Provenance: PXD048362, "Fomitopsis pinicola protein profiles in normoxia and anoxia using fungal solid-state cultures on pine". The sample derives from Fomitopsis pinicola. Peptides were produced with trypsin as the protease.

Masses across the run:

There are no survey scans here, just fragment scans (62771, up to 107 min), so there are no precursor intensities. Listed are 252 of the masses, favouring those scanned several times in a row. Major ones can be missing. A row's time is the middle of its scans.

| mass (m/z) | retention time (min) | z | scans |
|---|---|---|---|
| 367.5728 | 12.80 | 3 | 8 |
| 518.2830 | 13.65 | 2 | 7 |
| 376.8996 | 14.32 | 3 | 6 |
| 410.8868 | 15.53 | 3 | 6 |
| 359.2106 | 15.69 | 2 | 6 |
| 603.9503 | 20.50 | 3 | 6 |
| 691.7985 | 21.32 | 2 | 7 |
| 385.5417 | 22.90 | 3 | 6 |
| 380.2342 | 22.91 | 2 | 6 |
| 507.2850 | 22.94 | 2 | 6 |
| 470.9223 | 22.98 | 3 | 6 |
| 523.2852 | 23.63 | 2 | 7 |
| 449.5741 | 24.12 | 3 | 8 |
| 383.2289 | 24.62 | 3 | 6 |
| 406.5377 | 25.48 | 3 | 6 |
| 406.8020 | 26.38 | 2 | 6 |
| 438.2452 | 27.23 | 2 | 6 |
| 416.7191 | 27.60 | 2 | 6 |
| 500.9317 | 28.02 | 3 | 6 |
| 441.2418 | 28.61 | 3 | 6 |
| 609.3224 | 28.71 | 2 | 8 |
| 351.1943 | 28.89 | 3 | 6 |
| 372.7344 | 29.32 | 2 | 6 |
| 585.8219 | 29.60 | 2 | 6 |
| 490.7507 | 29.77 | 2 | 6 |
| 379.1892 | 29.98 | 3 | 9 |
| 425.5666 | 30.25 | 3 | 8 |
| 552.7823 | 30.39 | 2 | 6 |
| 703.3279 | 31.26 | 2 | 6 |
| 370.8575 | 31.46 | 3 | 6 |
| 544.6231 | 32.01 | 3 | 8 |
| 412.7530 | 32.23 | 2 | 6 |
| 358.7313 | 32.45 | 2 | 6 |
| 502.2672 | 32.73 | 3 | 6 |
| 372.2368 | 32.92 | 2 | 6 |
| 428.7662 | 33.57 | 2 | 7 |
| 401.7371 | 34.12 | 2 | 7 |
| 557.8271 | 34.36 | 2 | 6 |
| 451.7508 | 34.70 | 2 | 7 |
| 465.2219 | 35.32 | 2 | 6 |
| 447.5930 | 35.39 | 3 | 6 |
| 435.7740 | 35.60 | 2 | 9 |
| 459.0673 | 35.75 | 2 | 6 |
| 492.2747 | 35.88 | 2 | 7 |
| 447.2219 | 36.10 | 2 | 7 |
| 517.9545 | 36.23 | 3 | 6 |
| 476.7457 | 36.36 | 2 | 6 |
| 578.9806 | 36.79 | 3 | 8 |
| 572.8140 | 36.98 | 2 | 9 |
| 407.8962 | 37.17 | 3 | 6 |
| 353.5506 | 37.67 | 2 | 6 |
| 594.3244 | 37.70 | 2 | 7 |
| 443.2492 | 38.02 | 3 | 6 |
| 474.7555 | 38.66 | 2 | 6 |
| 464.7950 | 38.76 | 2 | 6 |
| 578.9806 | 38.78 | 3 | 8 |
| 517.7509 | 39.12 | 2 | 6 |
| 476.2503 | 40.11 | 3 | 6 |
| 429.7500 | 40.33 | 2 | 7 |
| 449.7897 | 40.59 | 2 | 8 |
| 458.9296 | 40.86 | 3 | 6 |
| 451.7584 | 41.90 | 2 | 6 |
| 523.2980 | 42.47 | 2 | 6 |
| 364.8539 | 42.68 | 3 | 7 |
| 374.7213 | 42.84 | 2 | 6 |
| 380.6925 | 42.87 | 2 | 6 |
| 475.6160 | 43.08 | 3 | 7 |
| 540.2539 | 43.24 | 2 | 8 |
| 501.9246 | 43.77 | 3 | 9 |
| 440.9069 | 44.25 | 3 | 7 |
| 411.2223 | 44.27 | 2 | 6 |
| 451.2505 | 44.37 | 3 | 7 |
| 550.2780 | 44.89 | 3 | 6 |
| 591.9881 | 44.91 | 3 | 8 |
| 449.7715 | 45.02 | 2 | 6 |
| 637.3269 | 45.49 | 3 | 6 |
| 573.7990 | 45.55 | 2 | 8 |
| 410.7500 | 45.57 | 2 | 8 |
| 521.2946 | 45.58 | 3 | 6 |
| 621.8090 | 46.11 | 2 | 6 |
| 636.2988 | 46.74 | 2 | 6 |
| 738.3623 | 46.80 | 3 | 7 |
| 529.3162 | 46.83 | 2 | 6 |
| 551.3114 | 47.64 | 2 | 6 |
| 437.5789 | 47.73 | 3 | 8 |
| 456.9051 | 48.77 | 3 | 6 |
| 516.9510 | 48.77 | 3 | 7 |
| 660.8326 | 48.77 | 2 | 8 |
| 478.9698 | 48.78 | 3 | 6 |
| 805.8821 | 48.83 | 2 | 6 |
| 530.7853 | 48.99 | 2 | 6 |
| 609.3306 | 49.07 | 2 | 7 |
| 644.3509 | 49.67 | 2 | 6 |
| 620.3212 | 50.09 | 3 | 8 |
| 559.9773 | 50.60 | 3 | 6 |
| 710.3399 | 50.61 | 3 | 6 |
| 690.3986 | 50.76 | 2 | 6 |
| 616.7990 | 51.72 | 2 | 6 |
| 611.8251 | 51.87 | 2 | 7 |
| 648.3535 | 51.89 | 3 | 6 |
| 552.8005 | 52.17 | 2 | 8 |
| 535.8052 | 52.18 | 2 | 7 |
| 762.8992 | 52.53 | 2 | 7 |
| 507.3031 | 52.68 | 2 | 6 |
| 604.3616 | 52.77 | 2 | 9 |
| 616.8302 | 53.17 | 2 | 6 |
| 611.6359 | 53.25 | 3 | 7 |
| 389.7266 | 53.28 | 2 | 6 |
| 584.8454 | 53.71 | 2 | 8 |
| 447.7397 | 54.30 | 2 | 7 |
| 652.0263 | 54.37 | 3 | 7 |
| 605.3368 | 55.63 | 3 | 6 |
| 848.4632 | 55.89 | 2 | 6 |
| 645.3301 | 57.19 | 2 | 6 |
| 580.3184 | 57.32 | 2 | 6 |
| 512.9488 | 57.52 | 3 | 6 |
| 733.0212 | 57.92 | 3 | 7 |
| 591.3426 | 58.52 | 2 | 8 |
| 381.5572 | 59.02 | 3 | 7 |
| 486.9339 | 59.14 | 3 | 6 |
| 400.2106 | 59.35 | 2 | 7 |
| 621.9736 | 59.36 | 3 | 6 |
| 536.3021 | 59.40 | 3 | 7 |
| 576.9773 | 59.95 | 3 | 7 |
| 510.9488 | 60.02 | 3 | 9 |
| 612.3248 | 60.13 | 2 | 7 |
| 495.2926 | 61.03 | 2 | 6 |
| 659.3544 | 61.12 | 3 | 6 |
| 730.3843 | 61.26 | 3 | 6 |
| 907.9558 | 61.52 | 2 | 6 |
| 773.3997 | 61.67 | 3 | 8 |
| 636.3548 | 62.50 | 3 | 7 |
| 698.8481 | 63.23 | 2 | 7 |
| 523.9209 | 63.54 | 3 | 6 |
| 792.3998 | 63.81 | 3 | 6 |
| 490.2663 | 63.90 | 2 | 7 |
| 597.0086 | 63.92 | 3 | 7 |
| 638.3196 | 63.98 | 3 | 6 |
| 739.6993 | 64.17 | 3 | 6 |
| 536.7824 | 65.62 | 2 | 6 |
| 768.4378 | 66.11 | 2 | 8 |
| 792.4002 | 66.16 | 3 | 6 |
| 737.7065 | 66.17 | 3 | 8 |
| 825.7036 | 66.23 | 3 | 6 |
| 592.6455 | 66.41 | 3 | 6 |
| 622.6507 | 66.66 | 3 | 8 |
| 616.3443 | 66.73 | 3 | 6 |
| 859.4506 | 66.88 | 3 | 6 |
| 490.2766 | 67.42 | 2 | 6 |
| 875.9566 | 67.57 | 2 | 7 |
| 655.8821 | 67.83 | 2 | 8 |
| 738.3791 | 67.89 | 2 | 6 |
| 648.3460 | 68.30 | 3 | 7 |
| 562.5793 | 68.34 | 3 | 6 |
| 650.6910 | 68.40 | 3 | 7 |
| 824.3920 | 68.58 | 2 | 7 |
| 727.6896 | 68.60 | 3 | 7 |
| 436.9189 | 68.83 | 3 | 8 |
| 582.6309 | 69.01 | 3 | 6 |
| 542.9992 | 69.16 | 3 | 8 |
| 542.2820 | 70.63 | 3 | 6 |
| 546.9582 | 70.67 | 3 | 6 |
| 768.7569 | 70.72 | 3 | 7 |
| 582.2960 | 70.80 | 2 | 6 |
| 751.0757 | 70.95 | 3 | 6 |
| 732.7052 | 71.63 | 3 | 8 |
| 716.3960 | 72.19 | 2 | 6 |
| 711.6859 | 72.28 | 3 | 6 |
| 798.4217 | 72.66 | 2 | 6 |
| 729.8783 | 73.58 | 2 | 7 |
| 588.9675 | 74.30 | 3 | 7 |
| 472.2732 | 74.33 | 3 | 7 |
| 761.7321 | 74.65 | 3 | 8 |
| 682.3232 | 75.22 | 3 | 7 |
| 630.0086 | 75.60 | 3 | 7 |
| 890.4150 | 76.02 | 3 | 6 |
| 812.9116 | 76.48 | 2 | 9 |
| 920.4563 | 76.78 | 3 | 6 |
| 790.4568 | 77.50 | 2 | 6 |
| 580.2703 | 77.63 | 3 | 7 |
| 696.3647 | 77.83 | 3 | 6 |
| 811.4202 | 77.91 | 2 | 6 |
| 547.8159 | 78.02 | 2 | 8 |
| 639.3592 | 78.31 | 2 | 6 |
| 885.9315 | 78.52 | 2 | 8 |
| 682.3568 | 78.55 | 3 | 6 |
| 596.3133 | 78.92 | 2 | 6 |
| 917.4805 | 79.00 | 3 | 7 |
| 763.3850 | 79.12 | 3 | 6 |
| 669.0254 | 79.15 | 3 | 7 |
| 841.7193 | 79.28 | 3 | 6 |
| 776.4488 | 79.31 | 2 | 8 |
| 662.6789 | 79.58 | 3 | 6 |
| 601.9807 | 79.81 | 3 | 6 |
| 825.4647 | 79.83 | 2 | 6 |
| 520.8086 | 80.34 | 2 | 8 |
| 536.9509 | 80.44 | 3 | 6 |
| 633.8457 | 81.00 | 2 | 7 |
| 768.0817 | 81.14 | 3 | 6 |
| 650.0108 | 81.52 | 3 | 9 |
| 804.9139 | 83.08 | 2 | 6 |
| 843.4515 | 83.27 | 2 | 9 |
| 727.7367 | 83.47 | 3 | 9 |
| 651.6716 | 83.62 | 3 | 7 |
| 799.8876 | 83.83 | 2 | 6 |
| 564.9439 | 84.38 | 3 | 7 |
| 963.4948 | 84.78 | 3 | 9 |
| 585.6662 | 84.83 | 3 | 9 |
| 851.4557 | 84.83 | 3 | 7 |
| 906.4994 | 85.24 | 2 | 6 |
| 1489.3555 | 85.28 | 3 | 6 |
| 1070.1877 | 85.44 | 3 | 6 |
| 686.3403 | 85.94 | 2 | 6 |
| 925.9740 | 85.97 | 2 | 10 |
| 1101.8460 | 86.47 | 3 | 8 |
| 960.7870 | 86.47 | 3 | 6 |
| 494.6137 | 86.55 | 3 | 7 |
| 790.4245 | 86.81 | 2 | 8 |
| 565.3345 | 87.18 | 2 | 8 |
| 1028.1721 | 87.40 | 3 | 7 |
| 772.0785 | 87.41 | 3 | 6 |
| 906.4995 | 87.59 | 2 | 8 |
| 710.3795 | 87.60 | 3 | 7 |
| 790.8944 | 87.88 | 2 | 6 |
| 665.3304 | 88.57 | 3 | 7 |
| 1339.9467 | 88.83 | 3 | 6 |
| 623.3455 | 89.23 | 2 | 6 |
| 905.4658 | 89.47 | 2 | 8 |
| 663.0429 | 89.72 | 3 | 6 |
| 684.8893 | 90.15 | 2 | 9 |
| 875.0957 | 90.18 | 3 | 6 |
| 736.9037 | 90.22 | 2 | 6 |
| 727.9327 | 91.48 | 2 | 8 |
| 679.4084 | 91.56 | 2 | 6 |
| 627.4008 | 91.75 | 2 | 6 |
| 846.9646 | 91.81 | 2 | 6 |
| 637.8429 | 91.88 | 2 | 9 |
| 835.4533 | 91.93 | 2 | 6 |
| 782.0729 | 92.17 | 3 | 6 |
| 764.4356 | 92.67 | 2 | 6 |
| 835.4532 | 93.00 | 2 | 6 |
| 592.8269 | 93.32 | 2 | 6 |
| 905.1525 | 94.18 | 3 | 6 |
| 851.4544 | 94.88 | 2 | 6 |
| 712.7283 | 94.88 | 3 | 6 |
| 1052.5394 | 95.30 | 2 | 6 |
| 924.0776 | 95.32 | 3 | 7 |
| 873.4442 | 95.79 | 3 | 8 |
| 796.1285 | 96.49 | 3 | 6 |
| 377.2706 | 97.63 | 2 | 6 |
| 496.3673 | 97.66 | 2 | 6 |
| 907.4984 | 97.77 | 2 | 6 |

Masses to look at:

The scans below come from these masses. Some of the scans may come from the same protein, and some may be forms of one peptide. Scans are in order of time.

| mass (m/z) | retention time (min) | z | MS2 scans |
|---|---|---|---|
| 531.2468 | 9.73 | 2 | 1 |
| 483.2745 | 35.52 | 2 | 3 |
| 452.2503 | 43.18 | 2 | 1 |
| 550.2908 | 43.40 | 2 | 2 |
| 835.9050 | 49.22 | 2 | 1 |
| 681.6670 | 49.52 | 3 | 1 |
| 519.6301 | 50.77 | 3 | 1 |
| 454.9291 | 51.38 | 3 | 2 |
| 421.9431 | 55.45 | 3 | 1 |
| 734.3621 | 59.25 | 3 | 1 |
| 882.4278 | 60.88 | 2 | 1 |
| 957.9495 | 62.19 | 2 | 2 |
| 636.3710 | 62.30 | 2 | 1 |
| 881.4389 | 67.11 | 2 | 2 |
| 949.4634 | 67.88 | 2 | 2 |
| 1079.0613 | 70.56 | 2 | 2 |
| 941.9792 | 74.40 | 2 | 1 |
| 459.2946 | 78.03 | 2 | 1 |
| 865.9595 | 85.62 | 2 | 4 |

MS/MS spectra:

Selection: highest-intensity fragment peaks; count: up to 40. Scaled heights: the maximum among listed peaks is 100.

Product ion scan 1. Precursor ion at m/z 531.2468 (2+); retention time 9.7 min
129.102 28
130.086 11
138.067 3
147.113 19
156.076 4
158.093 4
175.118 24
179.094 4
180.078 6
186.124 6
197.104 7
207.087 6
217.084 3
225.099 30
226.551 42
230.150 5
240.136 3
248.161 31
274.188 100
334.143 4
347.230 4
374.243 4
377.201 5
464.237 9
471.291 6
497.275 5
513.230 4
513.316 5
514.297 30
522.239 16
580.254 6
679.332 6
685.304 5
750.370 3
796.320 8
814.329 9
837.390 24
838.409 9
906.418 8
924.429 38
First choice: HSSASQSETK, 99%
What each peak is: y1-H2O = 129.102, y1-NH3 = 130.086, y1 = 147.113, a2 = 197.104, b2-H2O = 207.087, int. SE = 217.084, b2 = 225.099, y2-H2O = 230.150, y2 = 248.161, b7-H2O 2+ = 334.143, y3 = 377.201, y4 = 464.237, precursor-H2O 2+ = 522.239, b6-H2O = 580.254, y6 = 679.332, y7 = 750.370, b8-H2O = 796.320, b8 = 814.329, y8 = 837.390, y9-H2O = 906.418, y9 = 924.429

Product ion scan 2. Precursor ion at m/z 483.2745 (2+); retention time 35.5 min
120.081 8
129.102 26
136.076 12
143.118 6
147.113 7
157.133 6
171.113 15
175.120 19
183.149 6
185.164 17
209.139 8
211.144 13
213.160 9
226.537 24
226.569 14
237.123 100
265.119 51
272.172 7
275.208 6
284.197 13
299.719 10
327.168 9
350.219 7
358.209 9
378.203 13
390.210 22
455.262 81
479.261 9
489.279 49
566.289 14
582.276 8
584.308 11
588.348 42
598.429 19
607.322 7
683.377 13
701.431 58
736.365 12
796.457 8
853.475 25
First choice: TYLVVGASR, 99%
What each peak is: imm. Y = 136.076, y1 = 175.120, int. LV-CO = 185.164, int. LV = 213.160, a2 = 237.123, b2 = 265.119, b3 = 378.203, y4 = 390.210, y5 = 489.279, y6 = 588.348, y7 = 701.431
Further peaks fit a co-eluting peptide: LGLVEPPNK, 2+, precursor 483.78. Ions: y1 = 147.113, b2 = 171.113, b3 = 284.197, y3 = 358.209, y4 = 455.262, y5 = 584.308, y6 = 683.377, y7 = 796.457, y8 = 853.475

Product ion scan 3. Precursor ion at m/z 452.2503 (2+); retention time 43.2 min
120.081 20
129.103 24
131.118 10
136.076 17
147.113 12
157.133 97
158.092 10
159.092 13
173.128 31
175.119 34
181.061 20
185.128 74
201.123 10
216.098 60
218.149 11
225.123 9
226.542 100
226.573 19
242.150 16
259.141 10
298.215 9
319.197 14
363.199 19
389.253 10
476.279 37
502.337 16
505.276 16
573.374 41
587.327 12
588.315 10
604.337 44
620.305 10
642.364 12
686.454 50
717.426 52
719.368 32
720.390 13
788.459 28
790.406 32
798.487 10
First choice: IAVDWTAK, 99%
What each peak is: y1-H2O = 129.103, y1 = 147.113, a2 = 157.133, imm. W = 159.092, b2 = 185.128, y2-NH3 = 201.123, y2 = 218.149, y3 = 319.197, y4 = 505.276, y5 = 620.305, y6 = 719.368, y7 = 790.406
Further peaks fit a co-eluting peptide: SQLAILTR, 2+, precursor 451.28. Ions: y1 = 175.119, b2 = 216.098, y3 = 389.253, y4 = 502.337, y5 = 573.374, y6 = 686.454

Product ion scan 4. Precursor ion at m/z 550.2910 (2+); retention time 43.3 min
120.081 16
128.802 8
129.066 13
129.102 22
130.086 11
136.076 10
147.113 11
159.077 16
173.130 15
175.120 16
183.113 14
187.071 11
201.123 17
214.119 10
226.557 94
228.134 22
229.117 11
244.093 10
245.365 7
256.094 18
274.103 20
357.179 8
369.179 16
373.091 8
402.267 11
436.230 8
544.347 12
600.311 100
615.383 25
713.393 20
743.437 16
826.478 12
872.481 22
First choice: DASLLPEAQR, 99%
What each peak is: a2 = 159.077, y1 = 175.120, b2 = 187.071, b3-H2O = 256.094, b3 = 274.103, b4-H2O = 369.179, y5 = 600.311, y6 = 713.393, y7 = 826.478
Further peaks fit a co-eluting peptide: GAVEQAAAAALK, 2+, precursor 550.31. Ions: b2 = 129.066, y1 = 147.113, b3 = 228.134, b4 = 357.179, y6 = 544.347, y7 = 615.383, y8 = 743.437, y9 = 872.481

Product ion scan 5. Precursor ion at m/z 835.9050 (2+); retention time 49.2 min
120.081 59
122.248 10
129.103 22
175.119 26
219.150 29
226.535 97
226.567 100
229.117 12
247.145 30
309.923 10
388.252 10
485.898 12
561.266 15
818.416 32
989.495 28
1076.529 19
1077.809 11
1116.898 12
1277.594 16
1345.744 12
First choice: VFFSNSGTEANEGALK, 90%
What each peak is: imm. F = 120.081, y1-H2O = 129.103, a2 = 219.150, b2 = 247.145, y4 = 388.252, y10 = 989.495, y11 = 1076.529, y13 = 1277.594

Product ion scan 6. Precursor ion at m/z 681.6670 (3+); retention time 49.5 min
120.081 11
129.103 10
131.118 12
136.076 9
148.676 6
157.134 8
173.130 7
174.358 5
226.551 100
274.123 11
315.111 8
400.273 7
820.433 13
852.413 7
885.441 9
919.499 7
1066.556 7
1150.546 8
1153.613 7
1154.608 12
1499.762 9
First choice: IC(cam)ATVSEESFVEQYPRK, 90%
What each peak is: imm. F = 120.081, y1-H2O = 129.103, imm. Y = 136.076, b2 = 274.123, y3 = 400.273, y6 = 820.433, y15 2+ = 885.441, y7 = 919.499, y8 = 1066.556, y9 = 1153.613

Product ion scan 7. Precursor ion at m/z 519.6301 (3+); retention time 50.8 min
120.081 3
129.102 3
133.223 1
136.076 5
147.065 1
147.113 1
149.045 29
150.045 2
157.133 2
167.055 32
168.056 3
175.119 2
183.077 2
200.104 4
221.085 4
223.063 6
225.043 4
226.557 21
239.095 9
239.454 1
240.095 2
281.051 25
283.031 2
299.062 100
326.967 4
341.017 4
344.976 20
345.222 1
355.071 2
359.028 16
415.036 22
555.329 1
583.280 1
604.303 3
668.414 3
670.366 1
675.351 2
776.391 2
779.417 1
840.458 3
First choice: ERGVLLLTAGSDAVR, 90%
What each peak is: y1 = 175.119, y3 = 345.222, b5 = 555.329, y6 = 604.303, b6 = 668.414, y7 = 675.351, y8 = 776.391

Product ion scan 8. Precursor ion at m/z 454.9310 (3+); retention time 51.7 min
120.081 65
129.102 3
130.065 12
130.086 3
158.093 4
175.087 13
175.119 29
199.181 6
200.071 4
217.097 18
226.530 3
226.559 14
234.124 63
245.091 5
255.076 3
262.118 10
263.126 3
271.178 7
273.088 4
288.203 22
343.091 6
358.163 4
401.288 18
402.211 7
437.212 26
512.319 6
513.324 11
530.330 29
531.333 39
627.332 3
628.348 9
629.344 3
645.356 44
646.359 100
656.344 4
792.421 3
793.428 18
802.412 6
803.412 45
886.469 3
First choice: not identified

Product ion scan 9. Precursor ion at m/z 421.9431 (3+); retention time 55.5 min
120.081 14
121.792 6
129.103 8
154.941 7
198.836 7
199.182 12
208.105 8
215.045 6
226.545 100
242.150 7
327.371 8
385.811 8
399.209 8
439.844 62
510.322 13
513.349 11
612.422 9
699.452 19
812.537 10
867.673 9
First choice: ILQPLSVLRPK, 90%
What each peak is: y1-H2O = 129.103, a2 = 199.182, y9-H2O 2+ = 510.322, y4 = 513.349, y5 = 612.422, y6 = 699.452, y7 = 812.537

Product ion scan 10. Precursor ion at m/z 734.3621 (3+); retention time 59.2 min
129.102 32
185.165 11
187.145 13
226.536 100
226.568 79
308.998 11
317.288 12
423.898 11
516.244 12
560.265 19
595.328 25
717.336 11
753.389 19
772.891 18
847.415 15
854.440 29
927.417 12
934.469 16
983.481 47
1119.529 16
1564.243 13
First choice: MSERPFVSNAVETSAYLSGR, 90%
What each peak is: b10 2+ = 560.265, y5 = 595.328, y7 = 753.389, b7 = 847.415, y8 = 854.440, y9 = 983.481, b10 = 1119.529

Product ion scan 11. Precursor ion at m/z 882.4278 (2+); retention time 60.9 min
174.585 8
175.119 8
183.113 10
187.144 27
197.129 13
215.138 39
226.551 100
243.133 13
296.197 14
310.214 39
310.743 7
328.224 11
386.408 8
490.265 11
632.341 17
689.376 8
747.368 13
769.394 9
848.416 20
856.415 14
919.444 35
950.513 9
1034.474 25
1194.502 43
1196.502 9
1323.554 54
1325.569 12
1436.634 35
First choice: LTILEC(cam)DATDAASVER, 99%
What each peak is: y1 = 175.119, a2 = 187.144, b2-H2O = 197.129, b2 = 215.138, int. LE = 243.133, b3-H2O = 310.214, b3 = 328.224, y4 = 490.265, y6 = 632.341, y7 = 747.368, y8 = 848.416, y9 = 919.444, y10 = 1034.474, y11 = 1194.502, y12 = 1323.554, y13 = 1436.634

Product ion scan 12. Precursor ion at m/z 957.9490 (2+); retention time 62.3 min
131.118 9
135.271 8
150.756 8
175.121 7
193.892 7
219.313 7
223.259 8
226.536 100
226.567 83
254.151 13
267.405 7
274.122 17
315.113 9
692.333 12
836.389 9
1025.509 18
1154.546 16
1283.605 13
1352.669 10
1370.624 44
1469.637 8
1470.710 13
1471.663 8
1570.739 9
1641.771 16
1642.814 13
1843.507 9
Relative to scan 6, this peptide measures about 128.10 Da lighter. The peaks in common include that scan's b2. Moved by the same mass: scan 6's y6 to 692.333 (y5 here), y9 to 1025.509 (y8 here).
First choice: IC(cam)ATVSEESFVEQYPR, 99%
What each peak is: y1 = 175.121, b2 = 274.122, y5 = 692.333, y8 = 1025.509, y9 = 1154.546, y10 = 1283.605, y11 = 1370.624, y13 = 1570.739, y14 = 1641.771

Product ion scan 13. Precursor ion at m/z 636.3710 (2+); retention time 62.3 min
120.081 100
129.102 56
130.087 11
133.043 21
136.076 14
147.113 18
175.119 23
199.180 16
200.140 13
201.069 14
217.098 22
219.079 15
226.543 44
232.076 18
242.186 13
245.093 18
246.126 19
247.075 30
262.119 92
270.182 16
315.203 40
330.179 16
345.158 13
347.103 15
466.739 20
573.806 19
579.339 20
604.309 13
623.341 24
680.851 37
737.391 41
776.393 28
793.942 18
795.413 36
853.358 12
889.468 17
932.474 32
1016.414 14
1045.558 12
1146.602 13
Against scan 7, the neutral mass is about 285.14 Da lighter. Shared peaks include that scan's y1, y6 and y8. Moved by the same mass: scan 7's b5 to 270.182 (b3 here).
First choice: GVLLLTAGSDAVR, 90%
What each peak is: a2 = 129.102, y1 = 175.119, a3 = 242.186, b3 = 270.182, y6 = 604.309, y8 = 776.393, y9 = 889.468

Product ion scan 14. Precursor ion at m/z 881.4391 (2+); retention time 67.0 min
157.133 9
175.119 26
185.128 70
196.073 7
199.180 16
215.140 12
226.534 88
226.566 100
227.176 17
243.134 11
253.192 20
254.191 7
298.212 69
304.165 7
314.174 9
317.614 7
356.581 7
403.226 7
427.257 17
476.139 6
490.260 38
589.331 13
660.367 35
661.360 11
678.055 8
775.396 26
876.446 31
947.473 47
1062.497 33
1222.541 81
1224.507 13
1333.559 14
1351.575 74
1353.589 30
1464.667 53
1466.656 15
First choice: LAILEC(cam)DATDAVSVER, 99%
What each peak is: a2 = 157.133, y1 = 175.119, b2 = 185.128, int. IL-CO = 199.180, int. LE-CO = 215.140, int. IL = 227.176, int. LE = 243.134, b3 = 298.212, y2 = 304.165, y3 = 403.226, int. AILE = 427.257, y4 = 490.260, y5 = 589.331, y6 = 660.367, y7 = 775.396, y8 = 876.446, y9 = 947.473, y10 = 1062.497, y11 = 1222.541, y12-H2O = 1333.559, y12 = 1351.575, y13 = 1464.667

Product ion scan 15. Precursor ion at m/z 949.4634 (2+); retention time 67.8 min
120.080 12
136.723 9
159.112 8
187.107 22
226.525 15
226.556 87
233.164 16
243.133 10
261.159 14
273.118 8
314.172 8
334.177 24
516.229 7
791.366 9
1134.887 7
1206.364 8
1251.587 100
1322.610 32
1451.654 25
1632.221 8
First choice: SVFIEAPYTVETGEAER, 90%
What each peak is: imm. F = 120.080, a2 = 159.112, b2 = 187.107, int. FI-CO = 233.164, int. IE = 243.133, int. FI = 261.159, int. IEA = 314.172, b3 = 334.177, y7 = 791.366, y11 = 1251.587, y12 = 1322.610, y13 = 1451.654

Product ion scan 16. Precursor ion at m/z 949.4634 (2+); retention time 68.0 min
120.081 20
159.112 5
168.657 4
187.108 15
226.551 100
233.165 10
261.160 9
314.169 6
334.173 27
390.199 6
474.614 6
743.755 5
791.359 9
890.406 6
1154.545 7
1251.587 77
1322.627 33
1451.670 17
Same precursor as scan 15 and at about the same time. Shared peaks include scan 15's b2, b3, y7, y11, y12 and y13.
First choice: SVFIEAPYTVETGEAER, 99%
What each peak is: imm. F = 120.081, a2 = 159.112, b2 = 187.108, int. FI-CO = 233.165, int. FI = 261.160, int. IEA = 314.169, b3 = 334.173, y7 = 791.359, y8 = 890.406, y10 = 1154.545, y11 = 1251.587, y12 = 1322.627, y13 = 1451.670

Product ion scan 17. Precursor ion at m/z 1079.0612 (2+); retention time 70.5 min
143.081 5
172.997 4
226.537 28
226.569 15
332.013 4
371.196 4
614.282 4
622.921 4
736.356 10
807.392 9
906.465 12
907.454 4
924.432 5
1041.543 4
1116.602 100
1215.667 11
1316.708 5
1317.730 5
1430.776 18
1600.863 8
First choice: AALDDAGLNTVPIVAGTGTGSTR, 99%
What each peak is: b2 = 143.081, b4 = 371.196, b7 = 614.282, y8 = 736.356, y9 = 807.392, y10 = 906.465, b10-H2O = 924.432, y12 = 1116.602, y13 = 1215.667, y14 = 1316.708, y15 = 1430.776, y17 = 1600.863

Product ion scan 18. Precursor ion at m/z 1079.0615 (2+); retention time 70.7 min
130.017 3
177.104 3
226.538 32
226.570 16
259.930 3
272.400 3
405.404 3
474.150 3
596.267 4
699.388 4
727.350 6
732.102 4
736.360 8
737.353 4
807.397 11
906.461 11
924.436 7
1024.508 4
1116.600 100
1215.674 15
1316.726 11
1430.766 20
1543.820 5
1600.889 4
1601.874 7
Same precursor as scan 17 and at about the same time. Shared peaks include that scan's y8, y9, y10, y12, y13, y14, y15 and y17.
First choice: AALDDAGLNTVPIVAGTGTGSTR, 90%
What each peak is: b7-H2O = 596.267, b8 = 727.350, y8 = 736.360, y9 = 807.397, y10 = 906.461, b10-H2O = 924.436, b11-NH3 = 1024.508, y12 = 1116.600, y13 = 1215.674, y14 = 1316.726, y15 = 1430.766, y16 = 1543.820, y17 = 1600.889

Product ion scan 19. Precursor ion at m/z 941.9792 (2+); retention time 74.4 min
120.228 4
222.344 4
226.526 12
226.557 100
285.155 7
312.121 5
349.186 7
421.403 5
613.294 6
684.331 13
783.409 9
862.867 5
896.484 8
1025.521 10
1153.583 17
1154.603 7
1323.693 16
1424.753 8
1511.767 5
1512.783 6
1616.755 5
First choice: VANSSTGLQELVATYSSR, 99%
What each peak is: b3 = 285.155, y3 = 349.186, y5 = 613.294, y6 = 684.331, y7 = 783.409, y8 = 896.484, y9 = 1025.521, y10 = 1153.583, y12 = 1323.693, y13 = 1424.753, y14 = 1511.767, y14 M+1 = 1512.783

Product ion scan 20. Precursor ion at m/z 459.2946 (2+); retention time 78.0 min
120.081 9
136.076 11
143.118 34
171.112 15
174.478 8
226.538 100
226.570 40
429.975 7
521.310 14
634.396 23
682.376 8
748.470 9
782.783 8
First choice: GLILGLGFK, 90%
What each peak is: imm. F = 120.081, a2 = 143.118, b2 = 171.112, y5 = 521.310, y6 = 634.396

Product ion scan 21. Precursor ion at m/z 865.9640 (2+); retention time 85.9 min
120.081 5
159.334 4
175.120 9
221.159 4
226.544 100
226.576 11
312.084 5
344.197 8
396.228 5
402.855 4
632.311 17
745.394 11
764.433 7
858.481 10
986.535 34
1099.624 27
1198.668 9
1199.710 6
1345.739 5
First choice: SSNPFVIGALLGTQNGR, 99%
What each peak is: imm. F = 120.081, y1 = 175.120, int. PFV = 344.197, b6 = 632.311, b7 = 745.394, y8 = 858.481, b10 = 986.535, b11 = 1099.624, y12 = 1198.668, y13 = 1345.739

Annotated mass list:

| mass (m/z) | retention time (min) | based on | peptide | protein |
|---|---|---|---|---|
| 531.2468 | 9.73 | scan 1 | HSSASQSETK | NAD-binding protein (S8DQK9) |
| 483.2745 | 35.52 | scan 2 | TYLVVGASR | NAD-binding protein (S8DQK9) |
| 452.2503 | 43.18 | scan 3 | IAVDWTAK | COP9 signalosome complex subunit 6 (S8FBV7) |
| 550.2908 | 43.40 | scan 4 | DASLLPEAQR | Dihydrodipicolinate synthetase (S8FWM8) |
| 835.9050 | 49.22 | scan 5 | VFFSNSGTEANEGALK | Acetylornithine transaminase (S8EE61) |
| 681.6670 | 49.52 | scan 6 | IC(cam)ATVSEESFVEQYPRK | Dihydrodipicolinate synthetase (S8FWM8) |
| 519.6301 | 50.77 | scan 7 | ERGVLLLTAGSDAVR | Acetylornithine transaminase (S8EE61) |
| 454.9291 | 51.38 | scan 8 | unassigned | - |
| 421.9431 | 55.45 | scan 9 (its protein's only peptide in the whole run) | ILQPLSVLRPK | Zn(2)-C6 fungal-type domain-containing protein (A0A165LCI5) (rests on one peptide) |
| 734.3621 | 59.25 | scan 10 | MSERPFVSNAVETSAYLSGR | Acetylornithine transaminase (S8EE61) |
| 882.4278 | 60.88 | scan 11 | LTILEC(cam)DATDAASVER | a variant or close relative of NAD-binding protein (S8DQK9) |
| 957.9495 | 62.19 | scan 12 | IC(cam)ATVSEESFVEQYPR | Dihydrodipicolinate synthetase (S8FWM8) |
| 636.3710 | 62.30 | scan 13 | GVLLLTAGSDAVR | Acetylornithine transaminase (S8EE61) |
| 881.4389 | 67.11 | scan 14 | LAILEC(cam)DATDAVSVER | NAD-binding protein (S8DQK9) |
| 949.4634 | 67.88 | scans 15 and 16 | SVFIEAPYTVETGEAER | COP9 signalosome complex subunit 6 (S8FBV7) |
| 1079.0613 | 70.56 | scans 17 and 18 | AALDDAGLNTVPIVAGTGTGSTR | Dihydrodipicolinate synthetase (S8FWM8) |
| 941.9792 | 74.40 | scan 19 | VANSSTGLQELVATYSSR | a variant or close relative of NAD-binding protein (S8DQK9) |
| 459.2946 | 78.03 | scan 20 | GLILGLGFK | Acetylornithine transaminase (S8EE61) |
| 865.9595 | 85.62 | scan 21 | SSNPFVIGALLGTQNGR | COP9 signalosome complex subunit 6 (S8FBV7) |

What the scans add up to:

- Scans 1, 2, 11, 14 and 19: 5 peptides of NAD-binding protein (FOMPIDRAFT_129975, S8DQK9, Fomitopsis schrenkii) or of its close relatives.
- Scans 3, 15, 16 and 21: 3 peptides of COP9 signalosome complex subunit 6 (FOMPIDRAFT_1024332, S8FBV7, Fomitopsis schrenkii). These scans cover residues 46-62 and 170-194 of its 336 residues.
- Scans 4, 6, 12, 17 and 18: 4 peptides of Dihydrodipicolinate synthetase (FOMPIDRAFT_75197, S8FWM8, Fomitopsis schrenkii). These scans cover residues 79-101, 197-213 and 265-274 of its 345 residues.
- Scans 5, 7, 10, 13 and 20: 5 peptides of Acetylornithine transaminase (FOMPIDRAFT_1117671, S8EE61, Fomitopsis schrenkii). These scans cover residues 143-158, 356-375, 395-403 and 417-431 of its 461 residues.